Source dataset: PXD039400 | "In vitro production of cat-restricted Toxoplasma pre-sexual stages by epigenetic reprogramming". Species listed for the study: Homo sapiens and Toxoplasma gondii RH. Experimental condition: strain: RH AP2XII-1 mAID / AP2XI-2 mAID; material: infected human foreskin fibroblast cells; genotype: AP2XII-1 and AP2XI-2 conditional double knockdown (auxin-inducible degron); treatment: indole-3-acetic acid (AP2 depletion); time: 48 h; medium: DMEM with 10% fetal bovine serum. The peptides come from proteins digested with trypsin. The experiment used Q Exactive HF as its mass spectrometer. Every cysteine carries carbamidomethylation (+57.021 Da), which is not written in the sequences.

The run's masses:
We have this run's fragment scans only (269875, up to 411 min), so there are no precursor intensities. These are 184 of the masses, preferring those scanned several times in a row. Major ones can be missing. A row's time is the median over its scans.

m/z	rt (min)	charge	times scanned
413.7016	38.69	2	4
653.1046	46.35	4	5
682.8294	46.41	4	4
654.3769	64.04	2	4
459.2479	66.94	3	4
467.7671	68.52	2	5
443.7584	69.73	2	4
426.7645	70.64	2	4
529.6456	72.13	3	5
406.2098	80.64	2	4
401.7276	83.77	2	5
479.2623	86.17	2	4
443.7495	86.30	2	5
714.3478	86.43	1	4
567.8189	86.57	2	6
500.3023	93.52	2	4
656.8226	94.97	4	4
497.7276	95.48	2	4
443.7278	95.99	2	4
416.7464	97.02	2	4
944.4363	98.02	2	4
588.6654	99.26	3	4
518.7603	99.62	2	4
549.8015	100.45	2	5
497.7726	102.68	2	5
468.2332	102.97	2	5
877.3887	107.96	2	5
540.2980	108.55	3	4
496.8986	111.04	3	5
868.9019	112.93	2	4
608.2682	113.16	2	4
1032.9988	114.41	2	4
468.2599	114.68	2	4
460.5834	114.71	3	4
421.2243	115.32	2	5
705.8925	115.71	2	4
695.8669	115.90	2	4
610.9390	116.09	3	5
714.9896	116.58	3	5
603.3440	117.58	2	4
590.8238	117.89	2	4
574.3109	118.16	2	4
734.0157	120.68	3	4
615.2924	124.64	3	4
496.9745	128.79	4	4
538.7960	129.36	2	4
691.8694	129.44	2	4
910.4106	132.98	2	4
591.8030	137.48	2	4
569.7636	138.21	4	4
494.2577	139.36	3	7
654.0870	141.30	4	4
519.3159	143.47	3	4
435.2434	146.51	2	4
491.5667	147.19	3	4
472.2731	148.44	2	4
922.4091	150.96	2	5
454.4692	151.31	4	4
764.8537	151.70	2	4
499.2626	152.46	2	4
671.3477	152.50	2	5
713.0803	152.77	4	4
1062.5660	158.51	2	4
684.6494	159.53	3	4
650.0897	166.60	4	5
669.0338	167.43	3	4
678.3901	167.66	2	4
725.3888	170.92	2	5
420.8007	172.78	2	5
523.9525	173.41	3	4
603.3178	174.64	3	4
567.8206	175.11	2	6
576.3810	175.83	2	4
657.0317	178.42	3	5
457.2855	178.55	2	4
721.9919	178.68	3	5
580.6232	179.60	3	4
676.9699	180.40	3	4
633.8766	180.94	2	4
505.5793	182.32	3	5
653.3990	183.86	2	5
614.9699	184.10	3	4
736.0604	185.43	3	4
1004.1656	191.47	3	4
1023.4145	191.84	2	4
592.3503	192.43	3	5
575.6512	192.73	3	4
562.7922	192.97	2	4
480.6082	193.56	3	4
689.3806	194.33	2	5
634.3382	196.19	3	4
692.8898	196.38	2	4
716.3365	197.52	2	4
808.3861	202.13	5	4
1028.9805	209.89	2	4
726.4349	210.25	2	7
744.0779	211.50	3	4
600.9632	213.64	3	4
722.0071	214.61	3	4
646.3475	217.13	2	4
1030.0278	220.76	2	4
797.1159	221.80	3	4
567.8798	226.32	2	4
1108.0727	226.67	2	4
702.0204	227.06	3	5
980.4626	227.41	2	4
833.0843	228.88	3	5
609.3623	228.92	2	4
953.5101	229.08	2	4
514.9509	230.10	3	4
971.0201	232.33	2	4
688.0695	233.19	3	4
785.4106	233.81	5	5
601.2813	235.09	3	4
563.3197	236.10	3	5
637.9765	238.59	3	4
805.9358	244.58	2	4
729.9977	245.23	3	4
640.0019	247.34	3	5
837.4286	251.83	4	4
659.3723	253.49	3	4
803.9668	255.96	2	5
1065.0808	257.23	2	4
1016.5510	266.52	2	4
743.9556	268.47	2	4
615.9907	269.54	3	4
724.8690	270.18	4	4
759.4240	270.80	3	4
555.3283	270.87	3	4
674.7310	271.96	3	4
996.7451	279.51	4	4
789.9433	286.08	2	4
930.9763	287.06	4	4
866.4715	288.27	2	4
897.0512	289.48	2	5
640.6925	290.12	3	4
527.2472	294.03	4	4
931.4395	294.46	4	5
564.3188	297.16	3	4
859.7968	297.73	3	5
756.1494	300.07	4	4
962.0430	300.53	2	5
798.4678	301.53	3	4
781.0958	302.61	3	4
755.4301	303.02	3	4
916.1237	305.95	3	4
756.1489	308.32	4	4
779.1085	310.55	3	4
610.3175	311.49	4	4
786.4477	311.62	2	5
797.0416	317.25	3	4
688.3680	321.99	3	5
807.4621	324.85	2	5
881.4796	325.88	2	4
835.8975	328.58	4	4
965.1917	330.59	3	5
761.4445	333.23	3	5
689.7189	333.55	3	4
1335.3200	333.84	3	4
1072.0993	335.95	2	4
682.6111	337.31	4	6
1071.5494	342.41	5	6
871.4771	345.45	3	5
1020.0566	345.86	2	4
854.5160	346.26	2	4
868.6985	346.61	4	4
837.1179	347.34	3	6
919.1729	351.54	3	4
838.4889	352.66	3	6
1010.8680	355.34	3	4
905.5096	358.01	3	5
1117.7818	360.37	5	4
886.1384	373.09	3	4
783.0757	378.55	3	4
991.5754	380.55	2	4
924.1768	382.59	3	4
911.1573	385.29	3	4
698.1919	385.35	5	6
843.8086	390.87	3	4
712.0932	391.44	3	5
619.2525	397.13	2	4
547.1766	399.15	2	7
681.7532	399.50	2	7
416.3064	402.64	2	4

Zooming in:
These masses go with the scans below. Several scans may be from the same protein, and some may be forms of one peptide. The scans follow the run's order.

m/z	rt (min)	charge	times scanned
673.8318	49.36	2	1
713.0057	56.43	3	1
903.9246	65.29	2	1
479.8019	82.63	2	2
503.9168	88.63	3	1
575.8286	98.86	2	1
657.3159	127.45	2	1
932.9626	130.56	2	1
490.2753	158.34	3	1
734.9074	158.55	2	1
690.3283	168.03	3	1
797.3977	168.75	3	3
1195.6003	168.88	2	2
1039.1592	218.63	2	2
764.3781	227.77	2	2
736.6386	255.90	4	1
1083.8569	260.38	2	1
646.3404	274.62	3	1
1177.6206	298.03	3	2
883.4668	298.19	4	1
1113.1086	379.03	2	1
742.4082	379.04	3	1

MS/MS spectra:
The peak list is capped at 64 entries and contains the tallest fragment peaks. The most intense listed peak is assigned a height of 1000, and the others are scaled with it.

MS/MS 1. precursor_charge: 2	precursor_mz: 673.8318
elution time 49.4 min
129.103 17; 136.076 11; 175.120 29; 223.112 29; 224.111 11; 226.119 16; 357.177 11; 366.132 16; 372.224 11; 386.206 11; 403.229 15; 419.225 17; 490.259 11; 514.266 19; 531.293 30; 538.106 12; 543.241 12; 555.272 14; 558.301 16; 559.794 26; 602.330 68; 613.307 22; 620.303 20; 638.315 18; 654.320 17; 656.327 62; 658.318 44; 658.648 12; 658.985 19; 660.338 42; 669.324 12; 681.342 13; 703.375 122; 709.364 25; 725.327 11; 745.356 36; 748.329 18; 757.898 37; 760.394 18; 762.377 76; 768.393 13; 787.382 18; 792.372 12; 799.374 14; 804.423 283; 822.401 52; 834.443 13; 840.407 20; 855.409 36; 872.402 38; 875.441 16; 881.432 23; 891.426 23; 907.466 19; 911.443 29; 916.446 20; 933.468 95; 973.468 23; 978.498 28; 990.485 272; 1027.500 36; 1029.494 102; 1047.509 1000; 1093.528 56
Assigned peaks:
175.120: y1
357.177: b4
386.206: y3-NH3
403.229: y3
514.266: y4-NH3
531.293: y4
543.241: b6
602.330: y5
638.315: y12++
703.375: y6
804.423: y7
916.446: y8-NH3
933.468: y8
973.468: y9-NH3
990.485: y9
1029.494: y10-H2O
1047.509: y10
Match: ADIGGETTAQVER
Confidence in the match: 0.99

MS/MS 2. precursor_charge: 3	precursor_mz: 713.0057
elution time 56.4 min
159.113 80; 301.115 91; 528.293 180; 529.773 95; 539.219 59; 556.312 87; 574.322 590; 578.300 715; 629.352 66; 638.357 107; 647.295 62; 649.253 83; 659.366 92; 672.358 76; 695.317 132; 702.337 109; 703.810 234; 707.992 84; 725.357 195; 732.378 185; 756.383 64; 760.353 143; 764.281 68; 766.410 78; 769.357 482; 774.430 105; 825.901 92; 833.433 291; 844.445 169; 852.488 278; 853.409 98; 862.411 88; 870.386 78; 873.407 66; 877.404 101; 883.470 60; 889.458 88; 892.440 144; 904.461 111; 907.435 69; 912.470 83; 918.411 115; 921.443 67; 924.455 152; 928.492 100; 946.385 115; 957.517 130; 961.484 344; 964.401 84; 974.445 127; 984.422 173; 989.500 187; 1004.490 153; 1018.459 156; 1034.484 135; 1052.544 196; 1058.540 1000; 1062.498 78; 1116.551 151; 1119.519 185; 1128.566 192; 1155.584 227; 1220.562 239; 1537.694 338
Assigned peaks:
159.113: a2
301.115: internal DGQ
556.312: y5-H2O
574.322: y5
760.353: y14-H2O++
769.357: y14++
774.430: y7
825.901: y15++
889.458: y8
1004.490: y9
1119.519: y10
1220.562: y11
1537.694: y14
Match: SVDGQLPGYTDDDTVPKDSK
Confidence in the match: 0.90

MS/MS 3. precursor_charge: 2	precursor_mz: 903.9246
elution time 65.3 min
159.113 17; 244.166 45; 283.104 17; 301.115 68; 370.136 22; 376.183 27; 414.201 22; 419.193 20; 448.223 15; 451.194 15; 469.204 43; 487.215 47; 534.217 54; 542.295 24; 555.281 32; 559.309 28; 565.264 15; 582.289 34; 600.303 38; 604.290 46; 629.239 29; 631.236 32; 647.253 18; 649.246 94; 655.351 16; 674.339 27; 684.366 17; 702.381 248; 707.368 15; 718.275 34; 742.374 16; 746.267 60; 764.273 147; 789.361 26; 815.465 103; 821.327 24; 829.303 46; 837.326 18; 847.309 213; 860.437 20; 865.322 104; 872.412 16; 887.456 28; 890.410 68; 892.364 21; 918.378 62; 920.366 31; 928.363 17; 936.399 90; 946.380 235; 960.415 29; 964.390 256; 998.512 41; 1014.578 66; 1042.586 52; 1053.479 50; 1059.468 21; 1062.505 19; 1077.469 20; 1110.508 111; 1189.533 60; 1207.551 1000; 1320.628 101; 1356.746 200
Against scan 2, the neutral mass is about 330.16 Da lighter. Moved by the same mass: that scan's y5 to 244.166 (y2 here), y8 to 559.309 (y5 here), y9 to 674.339 (y6 here), y10 to 789.361 (y7 here), y11 to 890.410 (y8 here).
Assigned peaks:
159.113: a2
244.166: y2
301.115: internal DGQ
414.201: internal DGQL
419.193: internal PGYT
469.204: b5-H2O
487.215: b5
534.217: internal PGYTD
559.309: y5
582.289: b6-H2O
600.303: b6
649.246: internal PGYTDD
674.339: y6
789.361: y7
872.412: y8-H2O
890.410: y8
1053.479: y9
1110.508: y10
1189.533: y11-H2O
1207.551: y11
1320.628: y12
Match: SVDGQLPGYTDDDTVPK
Confidence in the match: 0.99

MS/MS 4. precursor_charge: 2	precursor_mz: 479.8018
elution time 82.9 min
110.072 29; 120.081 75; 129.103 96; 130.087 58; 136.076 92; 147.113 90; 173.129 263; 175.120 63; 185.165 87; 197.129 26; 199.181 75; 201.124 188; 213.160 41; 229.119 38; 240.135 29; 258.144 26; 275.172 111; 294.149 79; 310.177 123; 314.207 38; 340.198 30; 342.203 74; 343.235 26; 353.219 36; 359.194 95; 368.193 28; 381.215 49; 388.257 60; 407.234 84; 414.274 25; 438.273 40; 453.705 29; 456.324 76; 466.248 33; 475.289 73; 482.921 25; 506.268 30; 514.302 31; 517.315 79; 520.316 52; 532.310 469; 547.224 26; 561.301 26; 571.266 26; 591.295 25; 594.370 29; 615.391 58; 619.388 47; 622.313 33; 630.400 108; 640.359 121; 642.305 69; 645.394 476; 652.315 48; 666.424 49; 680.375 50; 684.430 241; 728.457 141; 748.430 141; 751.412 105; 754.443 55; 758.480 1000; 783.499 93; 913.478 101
Assigned peaks:
129.103: y1-H2O
130.087: y1-NH3
147.113: y1
173.129: a2
185.165: internal VL-CO
201.124: b2
213.160: internal VL
258.144: y3-NH3
275.172: y3
314.207: b3
388.257: y4
475.289: y5
514.302: y6-H2O
532.310: y6
645.394: y7
666.424: b7-H2O
684.430: b7
758.480: y8
Match: TVLLGSIGAK
Confidence in the match: 0.99

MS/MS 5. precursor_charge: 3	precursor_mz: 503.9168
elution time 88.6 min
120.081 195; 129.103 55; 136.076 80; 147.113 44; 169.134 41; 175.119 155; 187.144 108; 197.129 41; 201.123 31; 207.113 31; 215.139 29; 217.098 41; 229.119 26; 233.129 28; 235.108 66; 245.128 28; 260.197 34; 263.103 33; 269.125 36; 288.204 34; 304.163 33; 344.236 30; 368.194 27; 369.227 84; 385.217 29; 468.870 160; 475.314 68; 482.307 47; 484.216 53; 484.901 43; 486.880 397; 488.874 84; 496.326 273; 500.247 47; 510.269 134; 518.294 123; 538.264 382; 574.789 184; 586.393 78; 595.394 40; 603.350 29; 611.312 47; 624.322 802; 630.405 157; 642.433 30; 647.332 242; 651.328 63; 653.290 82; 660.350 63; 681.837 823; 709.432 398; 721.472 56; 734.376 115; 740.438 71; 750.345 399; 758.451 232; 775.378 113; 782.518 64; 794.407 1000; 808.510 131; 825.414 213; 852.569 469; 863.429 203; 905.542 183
Assigned peaks:
120.081: immonium F
136.076: immonium Y
175.119: y1
235.108: a2
263.103: b2
304.163: y2
500.247: internal DVER
510.269: y8++
538.264: y4
574.789: y9++
624.322: y10++
653.290: y5
681.837: y11++
750.345: y6
863.429: y7
Match: FDVERLPDAYER
Confidence in the match: 0.99

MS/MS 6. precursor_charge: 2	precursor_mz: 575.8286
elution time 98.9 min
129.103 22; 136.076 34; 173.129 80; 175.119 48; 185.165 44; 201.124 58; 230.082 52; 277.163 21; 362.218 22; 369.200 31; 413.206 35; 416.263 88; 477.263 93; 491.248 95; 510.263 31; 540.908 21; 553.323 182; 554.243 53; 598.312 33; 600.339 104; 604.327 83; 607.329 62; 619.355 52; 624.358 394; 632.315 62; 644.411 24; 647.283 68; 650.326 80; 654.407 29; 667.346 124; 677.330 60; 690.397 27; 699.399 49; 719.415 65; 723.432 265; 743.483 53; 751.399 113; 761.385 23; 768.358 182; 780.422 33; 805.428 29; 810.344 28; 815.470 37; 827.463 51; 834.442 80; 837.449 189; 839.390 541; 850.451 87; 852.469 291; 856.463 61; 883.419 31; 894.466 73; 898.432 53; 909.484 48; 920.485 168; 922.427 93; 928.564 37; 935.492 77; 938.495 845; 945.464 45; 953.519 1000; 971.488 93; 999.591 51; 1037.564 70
Assigned peaks:
136.076: immonium Y
175.119: y1
185.165: a2
667.346: y5
780.422: y6
837.449: y7
920.485: y8-H2O
938.495: y8
1037.564: y9
Match: IVTGLLTYDR
Confidence in the match: 0.99

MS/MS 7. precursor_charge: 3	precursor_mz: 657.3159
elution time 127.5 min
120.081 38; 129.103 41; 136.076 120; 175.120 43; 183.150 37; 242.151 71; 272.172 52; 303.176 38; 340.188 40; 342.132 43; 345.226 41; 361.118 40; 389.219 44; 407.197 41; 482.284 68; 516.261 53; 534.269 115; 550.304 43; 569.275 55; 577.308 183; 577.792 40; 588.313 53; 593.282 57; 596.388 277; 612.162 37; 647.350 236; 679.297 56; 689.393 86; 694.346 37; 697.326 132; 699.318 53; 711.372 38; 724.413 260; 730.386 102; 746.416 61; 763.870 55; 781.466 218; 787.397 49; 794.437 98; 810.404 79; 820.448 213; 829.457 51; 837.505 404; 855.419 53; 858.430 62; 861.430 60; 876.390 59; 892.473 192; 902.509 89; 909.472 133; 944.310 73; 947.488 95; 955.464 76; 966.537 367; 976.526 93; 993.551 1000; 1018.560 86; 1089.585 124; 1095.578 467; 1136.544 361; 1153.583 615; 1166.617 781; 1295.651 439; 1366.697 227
Assigned peaks:
175.120: y1
345.226: y3
361.118: internal CAE
482.284: y4
724.413: y6
763.870: y13++
837.505: y7
966.537: y8
1095.578: y9
1166.617: y10
1295.651: y11
1366.697: y12
Match: TADGVCAEAEELELHAVR
Confidence in the match: 0.99

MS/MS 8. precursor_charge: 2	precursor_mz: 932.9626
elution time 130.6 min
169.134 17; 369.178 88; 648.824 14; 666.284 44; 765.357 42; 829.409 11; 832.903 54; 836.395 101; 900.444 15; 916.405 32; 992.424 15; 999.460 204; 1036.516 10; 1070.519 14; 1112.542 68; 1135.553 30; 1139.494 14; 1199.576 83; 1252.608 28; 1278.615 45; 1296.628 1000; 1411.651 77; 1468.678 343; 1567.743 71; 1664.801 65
Assigned peaks:
369.178: internal PVGD
648.824: y11++
666.284: y5
765.357: y6
832.903: y15++
836.395: y7
999.460: y8
1112.542: y9
1199.576: y10
1278.615: y11-H2O
1296.628: y11
1411.651: y12
1468.678: y13
1567.743: y14
1664.801: y15
Match: SLPVGDPSLYAVTCTER
Confidence in the match: 0.99

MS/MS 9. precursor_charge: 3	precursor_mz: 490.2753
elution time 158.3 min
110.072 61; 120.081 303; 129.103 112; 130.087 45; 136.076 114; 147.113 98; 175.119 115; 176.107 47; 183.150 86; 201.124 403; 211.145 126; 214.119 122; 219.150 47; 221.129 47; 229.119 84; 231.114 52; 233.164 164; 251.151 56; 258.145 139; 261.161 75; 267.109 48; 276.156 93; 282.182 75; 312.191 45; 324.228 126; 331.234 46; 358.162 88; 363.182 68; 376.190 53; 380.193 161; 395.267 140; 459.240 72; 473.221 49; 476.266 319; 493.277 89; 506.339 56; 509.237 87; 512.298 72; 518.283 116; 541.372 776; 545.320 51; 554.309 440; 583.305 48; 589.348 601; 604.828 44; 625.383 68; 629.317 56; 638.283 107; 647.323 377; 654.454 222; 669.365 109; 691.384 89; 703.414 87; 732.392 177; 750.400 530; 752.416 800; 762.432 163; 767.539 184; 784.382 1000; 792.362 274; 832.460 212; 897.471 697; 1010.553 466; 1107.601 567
Assigned peaks:
110.072: immonium H
120.081: immonium F
129.103: y1-H2O
130.087: y1-NH3
147.113: y1
183.150: internal PL-CO
211.145: internal PL
233.164: a2
251.151: internal LH
258.145: y2-H2O
261.161: b2
267.109: internal HE
276.156: y2
312.191: internal TPL
324.228: internal PLL
380.193: internal LHE
476.266: b8++
493.277: internal LLHE
509.237: internal HEIE
518.283: y4
554.309: y9++
604.828: y10++
629.317: y5-H2O
647.323: y5
669.365: y11-H2O++
703.414: internal PLLHEI
784.382: y6
897.471: y7
1010.553: y8
1107.601: y9
Match: IFTPLLHEIEEK
Confidence in the match: 0.99

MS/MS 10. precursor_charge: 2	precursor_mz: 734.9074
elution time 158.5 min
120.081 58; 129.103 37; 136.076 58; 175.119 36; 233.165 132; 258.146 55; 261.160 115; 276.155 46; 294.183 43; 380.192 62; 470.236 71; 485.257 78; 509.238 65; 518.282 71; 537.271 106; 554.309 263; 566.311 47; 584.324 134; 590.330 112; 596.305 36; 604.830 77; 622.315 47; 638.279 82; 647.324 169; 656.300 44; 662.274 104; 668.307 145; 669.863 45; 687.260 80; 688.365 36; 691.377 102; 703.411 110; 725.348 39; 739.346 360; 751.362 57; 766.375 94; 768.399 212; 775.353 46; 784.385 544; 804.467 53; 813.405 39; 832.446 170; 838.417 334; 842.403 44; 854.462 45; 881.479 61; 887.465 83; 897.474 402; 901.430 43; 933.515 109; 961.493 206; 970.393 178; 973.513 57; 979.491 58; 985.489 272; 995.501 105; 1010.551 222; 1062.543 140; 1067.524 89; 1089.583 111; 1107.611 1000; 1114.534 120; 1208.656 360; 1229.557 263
The same neutral mass as scan 9, in a different charge state and at about the same time. The peaks in common include that scan's y4, y5, y6, y7, y8, y9, y9++ and y10++.
Assigned peaks:
120.081: immonium F
129.103: y1-H2O
233.165: a2
258.146: y2-H2O
261.160: b2
276.155: y2
380.192: internal LHE
509.238: internal HEIE
518.282: y4
554.309: y9++
590.330: internal PLLHE
604.830: y10++
647.324: y5
703.411: internal PLLHEI
766.375: y6-H2O
784.385: y6
897.474: y7
933.515: b8-H2O
1010.551: y8
1089.583: y9-H2O
1107.611: y9
1208.656: y10
Match: IFTPLLHEIEEK
Confidence in the match: 0.99
Probable second peptide in the scan: AAVDEFVAMNEFK, 2+, precursor 735.85. Ions: y2 294.183, y4 537.271, y5 668.307, y6 739.346, y7 838.417, y10 1229.557

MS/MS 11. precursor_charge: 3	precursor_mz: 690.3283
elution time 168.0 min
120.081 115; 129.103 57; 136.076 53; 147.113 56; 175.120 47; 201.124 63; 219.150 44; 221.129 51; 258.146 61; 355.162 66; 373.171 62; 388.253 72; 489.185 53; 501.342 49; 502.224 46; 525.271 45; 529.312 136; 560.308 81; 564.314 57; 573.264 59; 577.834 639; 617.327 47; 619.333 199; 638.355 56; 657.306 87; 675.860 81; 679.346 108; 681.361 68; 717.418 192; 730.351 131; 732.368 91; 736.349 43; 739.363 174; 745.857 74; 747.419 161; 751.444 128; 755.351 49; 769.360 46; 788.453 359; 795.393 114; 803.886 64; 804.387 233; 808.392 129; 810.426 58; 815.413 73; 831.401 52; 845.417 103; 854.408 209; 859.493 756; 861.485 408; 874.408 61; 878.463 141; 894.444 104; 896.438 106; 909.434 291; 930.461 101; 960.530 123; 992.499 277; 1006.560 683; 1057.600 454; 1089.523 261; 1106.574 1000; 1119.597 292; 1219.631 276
Assigned peaks:
120.081: immonium F
129.103: y1-H2O
147.113: y1
258.146: y2-H2O
489.185: internal TEEE
619.333: y5
657.306: y16+++
730.351: y12-H2O++
739.363: y12++
747.419: y6
803.886: y13++
854.408: y14++
878.463: y7
992.499: y8
1089.523: y9-NH3
1219.631: y10
Match: VDFTEEEINNMKTELEK
Confidence in the match: 0.90

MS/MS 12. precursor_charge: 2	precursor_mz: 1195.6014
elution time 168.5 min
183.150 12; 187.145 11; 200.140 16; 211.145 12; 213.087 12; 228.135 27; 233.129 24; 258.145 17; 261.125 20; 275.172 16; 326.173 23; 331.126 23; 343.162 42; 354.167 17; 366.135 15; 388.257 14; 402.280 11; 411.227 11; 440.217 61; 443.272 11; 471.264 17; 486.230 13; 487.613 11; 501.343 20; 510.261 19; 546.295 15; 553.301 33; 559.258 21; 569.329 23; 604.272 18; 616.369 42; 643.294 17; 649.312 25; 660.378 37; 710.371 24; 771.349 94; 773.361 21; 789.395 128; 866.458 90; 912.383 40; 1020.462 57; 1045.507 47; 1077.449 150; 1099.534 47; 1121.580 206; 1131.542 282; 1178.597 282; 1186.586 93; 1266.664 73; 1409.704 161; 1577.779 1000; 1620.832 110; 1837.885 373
Assigned peaks:
183.150: internal PL-CO
200.140: a2
211.145: internal PL
213.087: internal DP
228.135: b2
233.129: internal PY-CO
258.145: y2-NH3
261.125: internal PY
275.172: y2
326.173: internal IDP
343.162: b3
388.257: y3
440.217: b4
471.264: internal PLPY
501.343: y4
553.301: b5
616.369: y5
789.395: y16++
866.458: y7
1121.580: y10
1178.597: y11
1186.586: p-H2O++
1409.704: y14
1577.779: y16
1837.885: y18
Match: NIDPLPYPAGSSGPSASYDLIQK
Confidence in the match: 0.99

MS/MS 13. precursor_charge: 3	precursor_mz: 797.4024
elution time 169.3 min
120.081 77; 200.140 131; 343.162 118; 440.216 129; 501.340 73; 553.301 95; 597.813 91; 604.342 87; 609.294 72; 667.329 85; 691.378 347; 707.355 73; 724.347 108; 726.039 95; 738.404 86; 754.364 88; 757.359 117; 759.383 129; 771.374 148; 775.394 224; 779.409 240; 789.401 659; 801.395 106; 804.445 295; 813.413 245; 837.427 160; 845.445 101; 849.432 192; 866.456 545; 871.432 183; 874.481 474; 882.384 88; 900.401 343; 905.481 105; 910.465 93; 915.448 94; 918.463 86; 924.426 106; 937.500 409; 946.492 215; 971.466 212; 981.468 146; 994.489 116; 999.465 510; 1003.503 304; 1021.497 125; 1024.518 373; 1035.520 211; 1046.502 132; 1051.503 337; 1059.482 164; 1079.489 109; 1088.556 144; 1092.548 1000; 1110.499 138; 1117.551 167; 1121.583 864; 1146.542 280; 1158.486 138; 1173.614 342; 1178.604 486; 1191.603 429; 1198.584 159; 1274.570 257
The same neutral mass as scan 12, at another charge. The peaks in common include that scan's b3, b4, b5, y4, y7, y10, y11 and y16++.
Assigned peaks:
200.140: a2
343.162: b3
440.216: b4
501.340: y4
553.301: b5
759.383: y22+++
789.401: y16++
813.413: b7
849.432: y7-NH3
866.456: y7
910.465: b8
937.500: y8
1021.497: b10-NH3
1024.518: y9
1121.583: y10
1178.604: y11
Match: NIDPLPYPAGSSGPSASYDLIQK
Confidence in the match: 0.99

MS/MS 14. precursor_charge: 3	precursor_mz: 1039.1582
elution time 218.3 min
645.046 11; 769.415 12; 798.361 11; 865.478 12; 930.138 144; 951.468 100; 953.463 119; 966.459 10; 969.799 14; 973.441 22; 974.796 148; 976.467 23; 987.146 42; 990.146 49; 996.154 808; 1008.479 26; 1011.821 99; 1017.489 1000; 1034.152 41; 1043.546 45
Assigned peaks: none
Match: no reliable match

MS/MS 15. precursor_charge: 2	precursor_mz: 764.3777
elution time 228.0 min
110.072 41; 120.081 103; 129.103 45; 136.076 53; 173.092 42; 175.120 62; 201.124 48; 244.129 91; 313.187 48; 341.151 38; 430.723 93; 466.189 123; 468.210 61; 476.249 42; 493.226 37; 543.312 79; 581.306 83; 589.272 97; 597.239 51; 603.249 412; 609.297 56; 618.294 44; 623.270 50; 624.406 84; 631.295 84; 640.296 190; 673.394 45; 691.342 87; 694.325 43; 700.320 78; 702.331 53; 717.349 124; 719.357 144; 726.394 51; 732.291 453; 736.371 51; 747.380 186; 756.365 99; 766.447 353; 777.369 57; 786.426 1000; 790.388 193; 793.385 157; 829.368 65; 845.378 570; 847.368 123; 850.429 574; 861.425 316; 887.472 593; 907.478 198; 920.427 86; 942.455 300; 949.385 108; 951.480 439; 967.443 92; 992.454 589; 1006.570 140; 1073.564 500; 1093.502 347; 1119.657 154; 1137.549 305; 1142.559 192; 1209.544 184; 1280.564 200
Assigned peaks:
120.081: immonium F
173.092: b2
175.120: y1
244.129: b3
476.249: y9++
493.226: y5
623.270: y6-NH3
640.296: y6
786.426: y8-CH4SO
850.429: y8
951.480: y9
1073.564: y10-CH4SO
1137.549: y10
Match: TAAFWTPLFGM[Oxidation]GGR
Confidence in the match: 0.99

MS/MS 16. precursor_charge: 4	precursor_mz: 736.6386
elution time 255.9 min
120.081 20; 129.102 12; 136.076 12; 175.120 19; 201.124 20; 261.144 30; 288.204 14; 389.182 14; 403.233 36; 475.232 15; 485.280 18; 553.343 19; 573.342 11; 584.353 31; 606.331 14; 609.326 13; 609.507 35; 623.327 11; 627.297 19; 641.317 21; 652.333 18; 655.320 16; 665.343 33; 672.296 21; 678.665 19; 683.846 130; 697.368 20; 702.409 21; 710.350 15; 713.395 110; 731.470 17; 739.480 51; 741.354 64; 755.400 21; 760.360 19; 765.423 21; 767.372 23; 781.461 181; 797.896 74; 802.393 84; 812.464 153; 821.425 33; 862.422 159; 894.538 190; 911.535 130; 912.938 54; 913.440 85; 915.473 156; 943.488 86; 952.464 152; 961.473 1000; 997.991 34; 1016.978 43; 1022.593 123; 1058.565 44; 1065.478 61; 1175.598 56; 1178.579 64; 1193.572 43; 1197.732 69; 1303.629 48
Assigned peaks:
120.081: immonium F
175.120: y1
201.124: internal LS
403.233: y3
627.297: y10++
641.317: y16+++
683.846: y11++
741.354: y12++
781.461: b8
797.896: y13++
821.425: y6
862.422: y14++
894.538: b9
912.938: y15++
913.440: y15++ 13C
952.464: y16-H2O++
961.473: y16++
1016.978: y17-NH3++
1022.593: b10
Match: KPGLLSQGLQPTELDLSVMDRFDVER
Confidence in the match: 0.90

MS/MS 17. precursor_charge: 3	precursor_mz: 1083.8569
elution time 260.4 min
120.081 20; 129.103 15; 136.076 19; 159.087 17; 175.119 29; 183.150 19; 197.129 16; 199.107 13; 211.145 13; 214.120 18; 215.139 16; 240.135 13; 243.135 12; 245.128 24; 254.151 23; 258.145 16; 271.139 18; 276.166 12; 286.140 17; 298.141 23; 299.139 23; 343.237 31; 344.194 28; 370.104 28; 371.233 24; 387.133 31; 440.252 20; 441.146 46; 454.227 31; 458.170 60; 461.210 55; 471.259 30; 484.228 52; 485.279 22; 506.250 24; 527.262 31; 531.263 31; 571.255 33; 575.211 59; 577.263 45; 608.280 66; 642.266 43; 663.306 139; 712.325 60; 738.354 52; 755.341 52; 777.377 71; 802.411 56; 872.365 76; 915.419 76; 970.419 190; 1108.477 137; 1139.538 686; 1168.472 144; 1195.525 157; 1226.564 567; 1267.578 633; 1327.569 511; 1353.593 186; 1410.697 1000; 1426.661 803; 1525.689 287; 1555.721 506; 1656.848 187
Assigned peaks:
120.081: immonium F
175.119: y1
197.129: b2-H2O
199.107: internal PT
214.120: internal VN
215.139: b2
240.135: internal TGV-H2O
243.135: internal LE
254.151: b3-H2O
258.145: internal TGV
271.139: internal GVN
286.140: internal PTS
343.237: a4
371.233: b4
485.279: b5
575.211: internal PTSCE
663.306: y5
1139.538: y9
1226.564: y10
1267.578: y22++
1426.661: y12
1555.721: y13
Match: ITGVNVEPTSCEFGSLESLSPEHLACWAR via the M+3 peak
Confidence in the match: 0.90

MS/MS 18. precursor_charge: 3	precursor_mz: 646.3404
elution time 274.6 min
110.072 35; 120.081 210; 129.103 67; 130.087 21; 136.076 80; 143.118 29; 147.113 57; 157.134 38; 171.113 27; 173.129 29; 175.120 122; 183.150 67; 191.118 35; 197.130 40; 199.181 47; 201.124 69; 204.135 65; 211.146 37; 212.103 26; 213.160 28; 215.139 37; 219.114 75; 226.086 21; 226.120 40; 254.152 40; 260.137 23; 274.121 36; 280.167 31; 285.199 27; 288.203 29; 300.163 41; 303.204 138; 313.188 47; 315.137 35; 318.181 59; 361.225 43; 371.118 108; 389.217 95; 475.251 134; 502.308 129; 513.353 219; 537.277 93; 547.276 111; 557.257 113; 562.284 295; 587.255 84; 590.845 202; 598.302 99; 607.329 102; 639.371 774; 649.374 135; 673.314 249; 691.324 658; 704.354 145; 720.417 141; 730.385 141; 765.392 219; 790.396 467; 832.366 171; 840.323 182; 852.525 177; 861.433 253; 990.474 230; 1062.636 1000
Assigned peaks:
120.081: immonium F
129.103: y1-H2O
130.087: y1-NH3
147.113: y1
191.118: a2
204.135: y2
219.114: b2
303.204: y3
318.181: internal GIF
361.225: a4
389.217: b4
475.251: y5
502.308: b5
562.284: y6
649.374: b6
673.314: y7-H2O
691.324: y7
720.417: b7
790.396: y8
861.433: y9
990.474: y10
Match: FALGIFAINEAVESGDVGK
Confidence in the match: 0.99

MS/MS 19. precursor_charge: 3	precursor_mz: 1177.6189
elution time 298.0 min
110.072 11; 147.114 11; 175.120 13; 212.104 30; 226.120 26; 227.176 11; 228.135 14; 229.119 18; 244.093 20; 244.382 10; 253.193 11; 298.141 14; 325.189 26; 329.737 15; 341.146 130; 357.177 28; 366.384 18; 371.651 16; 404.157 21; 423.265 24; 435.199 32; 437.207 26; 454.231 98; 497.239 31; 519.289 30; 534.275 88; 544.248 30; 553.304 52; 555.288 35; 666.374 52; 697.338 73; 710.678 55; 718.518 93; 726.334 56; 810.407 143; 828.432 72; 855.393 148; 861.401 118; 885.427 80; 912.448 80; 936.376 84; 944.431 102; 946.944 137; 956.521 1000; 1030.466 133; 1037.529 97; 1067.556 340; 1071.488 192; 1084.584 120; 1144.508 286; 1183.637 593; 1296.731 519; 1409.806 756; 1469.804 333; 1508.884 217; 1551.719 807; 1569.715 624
Assigned peaks:
110.072: immonium H
147.114: y1
212.104: internal PN
226.120: internal QP
227.176: internal IL
228.135: internal NL
244.093: internal NE
298.141: b3
325.189: internal PNL
341.146: internal EPN
357.177: internal NEL
423.265: y3
435.199: internal PHEA
454.231: internal EPNL
497.239: b6
534.275: y9-NH3++
726.334: b14-NH3++
946.944: b18-NH3++
956.521: y8
1067.556: y9-NH3
1084.584: y9
1144.508: b11
1183.637: y10
1296.731: y11
1409.806: y12
1508.884: y13
1551.719: b15-H2O
1569.715: b15
Match: EAPAGASFFHEPNLTPNELVILVQPHEAVYLK
Confidence in the match: 0.90

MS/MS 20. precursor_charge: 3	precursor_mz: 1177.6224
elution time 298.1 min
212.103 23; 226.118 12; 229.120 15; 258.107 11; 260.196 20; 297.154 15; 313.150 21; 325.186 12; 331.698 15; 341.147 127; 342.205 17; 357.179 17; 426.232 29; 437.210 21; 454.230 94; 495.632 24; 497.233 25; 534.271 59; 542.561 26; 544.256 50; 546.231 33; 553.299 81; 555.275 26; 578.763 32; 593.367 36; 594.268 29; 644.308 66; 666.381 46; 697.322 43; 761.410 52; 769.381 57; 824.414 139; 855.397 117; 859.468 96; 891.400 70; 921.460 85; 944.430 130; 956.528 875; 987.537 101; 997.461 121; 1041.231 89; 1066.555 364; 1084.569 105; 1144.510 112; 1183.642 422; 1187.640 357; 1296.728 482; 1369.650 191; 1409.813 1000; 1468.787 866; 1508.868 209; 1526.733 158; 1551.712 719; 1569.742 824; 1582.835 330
Same precursor as scan 19 and at about the same time. Recurring here: that scan's b11, b15, y8, y9, y10, y11, y12 and y13.
Assigned peaks:
212.103: internal PN
226.118: internal QP
260.196: y2
297.154: internal APAG
313.150: internal TPN
325.186: internal PNL
341.147: internal EPN
426.232: internal PNLT
437.210: internal HEAV
454.230: internal EPNL
497.233: b6
534.271: y9-NH3++
553.299: internal PNELV
593.367: y5
666.381: internal PNELVI
859.468: y7
956.528: y8
997.461: b10-H2O
1066.555: y9-H2O
1084.569: y9
1144.510: b11
1183.642: y10
1296.728: y11
1409.813: y12
1508.868: y13
1551.712: b15-H2O
1569.742: b15
Match: EAPAGASFFHEPNLTPNELVILVQPHEAVYLK
Confidence in the match: 0.90

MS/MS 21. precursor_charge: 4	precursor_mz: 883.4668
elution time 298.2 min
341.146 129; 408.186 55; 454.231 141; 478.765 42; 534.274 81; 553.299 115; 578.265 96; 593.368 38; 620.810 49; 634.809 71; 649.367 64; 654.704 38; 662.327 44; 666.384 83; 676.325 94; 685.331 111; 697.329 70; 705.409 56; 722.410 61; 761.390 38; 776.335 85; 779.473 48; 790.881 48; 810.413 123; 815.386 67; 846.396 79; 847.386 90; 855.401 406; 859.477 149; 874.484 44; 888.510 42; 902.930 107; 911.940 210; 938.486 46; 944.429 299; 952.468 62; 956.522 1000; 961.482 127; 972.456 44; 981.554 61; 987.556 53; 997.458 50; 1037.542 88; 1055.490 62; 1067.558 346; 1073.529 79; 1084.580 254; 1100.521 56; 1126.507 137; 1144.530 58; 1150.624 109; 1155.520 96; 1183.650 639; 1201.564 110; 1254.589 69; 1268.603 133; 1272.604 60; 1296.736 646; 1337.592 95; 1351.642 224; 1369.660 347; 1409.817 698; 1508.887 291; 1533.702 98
The same neutral mass as scan 19, at another charge and at about the same time. The peaks in common include that scan's y8, y9, y10, y11, y12 and y13.
Assigned peaks:
341.146: internal EPN
408.186: b5-H2O
454.231: internal EPNL
478.765: y8++
553.299: internal PNELV
593.368: y5
654.704: y17+++
666.384: internal PNELVI
697.329: internal PHEAVY
705.409: y12++
722.410: y6
859.477: y7
956.522: y8
981.554: y17++
997.458: b10-H2O
1067.558: y9-NH3
1084.580: y9
1126.507: b11-H2O
1183.650: y10
1296.736: y11
1337.592: b13-H2O
1409.817: y12
1508.887: y13
Match: EAPAGASFFHEPNLTPNELVILVQPHEAVYLK
Confidence in the match: 0.90

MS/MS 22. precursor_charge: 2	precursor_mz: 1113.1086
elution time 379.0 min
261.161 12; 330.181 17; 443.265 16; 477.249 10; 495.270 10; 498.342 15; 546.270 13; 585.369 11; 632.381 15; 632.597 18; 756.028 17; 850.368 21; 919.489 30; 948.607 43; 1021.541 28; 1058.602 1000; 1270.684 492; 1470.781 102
Assigned peaks:
261.161: b2
443.265: b4-H2O
498.342: y4
585.369: y5
1058.602: y9
1270.684: y11
Match: LFLSFFSLPDPQTFSPLLR
Confidence in the match: 0.90

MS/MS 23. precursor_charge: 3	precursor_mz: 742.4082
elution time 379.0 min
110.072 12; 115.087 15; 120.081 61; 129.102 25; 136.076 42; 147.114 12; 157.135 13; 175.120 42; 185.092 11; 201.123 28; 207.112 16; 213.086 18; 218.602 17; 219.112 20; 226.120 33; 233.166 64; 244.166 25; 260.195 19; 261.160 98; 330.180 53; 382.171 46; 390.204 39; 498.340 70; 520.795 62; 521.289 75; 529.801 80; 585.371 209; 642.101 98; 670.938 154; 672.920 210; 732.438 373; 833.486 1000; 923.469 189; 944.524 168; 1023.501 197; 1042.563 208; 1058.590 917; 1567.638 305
The same neutral mass as scan 22, in a different charge state and at about the same time. The peaks in common include scan 22's b2, y4, y5 and y9.
Assigned peaks:
120.081: immonium F
175.120: y1
185.092: internal SP
201.123: internal LS
213.086: internal PD
226.120: internal PQ
233.166: a2
261.160: b2
498.340: y4
520.795: y9-H2O++
521.289: y9-NH3++
529.801: y9++
585.371: y5
732.438: y6
833.486: y7
944.524: y8-NH3
1058.590: y9
Match: LFLSFFSLPDPQTFSPLLR
Confidence in the match: 0.90

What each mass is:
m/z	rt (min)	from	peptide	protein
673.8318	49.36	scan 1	ADIGGETTAQVER	Protein kinase domain-containing protein (A0A0F7UVE0)
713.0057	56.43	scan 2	SVDGQLPGYTDDDTVPKDSK	Glucose-6-phosphate 1-dehydrogenase (A0A7J6JX68)
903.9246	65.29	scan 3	SVDGQLPGYTDDDTVPK	Glucose-6-phosphate 1-dehydrogenase (A0A7J6JX68)
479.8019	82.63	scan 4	TVLLGSIGAK	Putative transmembrane protein (A0A125YSN7)
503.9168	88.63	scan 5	FDVERLPDAYER	Glucose-6-phosphate 1-dehydrogenase (A0A7J6JX68)
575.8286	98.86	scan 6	IVTGLLTYDR	Protein kinase domain-containing protein (A0A0F7UVE0)
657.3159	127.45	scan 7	TADGVCAEAEELELHAVR	Protein kinase domain-containing protein (A0A0F7UVE0)
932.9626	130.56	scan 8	SLPVGDPSLYAVTCTER	Putative transmembrane protein (A0A125YSN7)
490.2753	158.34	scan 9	IFTPLLHEIEEK	Glucose-6-phosphate 1-dehydrogenase (A0A7J6JX68)
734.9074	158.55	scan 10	IFTPLLHEIEEK	Glucose-6-phosphate 1-dehydrogenase (A0A7J6JX68)
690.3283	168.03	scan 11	VDFTEEEINNMKTELEK	IQGAP1
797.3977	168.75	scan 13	NIDPLPYPAGSSGPSASYDLIQK	Glucose-6-phosphate 1-dehydrogenase (A0A7J6JX68)
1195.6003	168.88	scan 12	NIDPLPYPAGSSGPSASYDLIQK	Glucose-6-phosphate 1-dehydrogenase (A0A7J6JX68)
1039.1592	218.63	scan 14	unassigned	-
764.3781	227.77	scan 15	TAAFWTPLFGM[Oxidation]GGR	Putative transmembrane protein (A0A125YSN7)
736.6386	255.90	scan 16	KPGLLSQGLQPTELDLSVMDRFDVER	Glucose-6-phosphate 1-dehydrogenase (A0A7J6JX68)
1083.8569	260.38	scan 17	ITGVNVEPTSCEFGSLESLSPEHLACWAR via the M+3 peak	Protein kinase domain-containing protein (A0A0F7UVE0)
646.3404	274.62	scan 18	FALGIFAINEAVESGDVGK	IQGAP1
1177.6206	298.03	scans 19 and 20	EAPAGASFFHEPNLTPNELVILVQPHEAVYLK	Glucose-6-phosphate 1-dehydrogenase (A0A7J6JX68)
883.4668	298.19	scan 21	EAPAGASFFHEPNLTPNELVILVQPHEAVYLK	Glucose-6-phosphate 1-dehydrogenase (A0A7J6JX68)
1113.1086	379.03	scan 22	LFLSFFSLPDPQTFSPLLR	Putative transmembrane protein (A0A125YSN7)
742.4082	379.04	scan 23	LFLSFFSLPDPQTFSPLLR	Putative transmembrane protein (A0A125YSN7)

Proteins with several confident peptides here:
- Scans 1, 6, 7 and 17: 4 peptides of Protein kinase domain-containing protein (BN1205_088660, A0A0F7UVE0, Toxoplasma gondii). These scans cover residues 180-192, 1487-1504, 1622-1650 and 1727-1736 of its 1783 residues.
- Scans 2, 3, 5, 9, 10, 12, 13, 16, 19, 20 and 21: 7 peptides of Glucose-6-phosphate 1-dehydrogenase (TGRH88_065050, A0A7J6JX68, Toxoplasma gondii). These scans cover residues 666-685, 727-758, 763-795 and 820-854 of its 878 residues.
- Scans 4, 8, 15, 22 and 23: 4 peptides of Putative transmembrane protein (BN1205_094450, A0A125YSN7, Toxoplasma gondii). These scans cover residues 162-180 and 504-544 of its 595 residues.
- Scans 11 and 18: 2 peptides of Ras GTPase-activating-like protein IQGAP1 (IQGAP1, P46940, Homo sapiens). These scans cover residues 175-191 and 623-641 of its 1657 residues.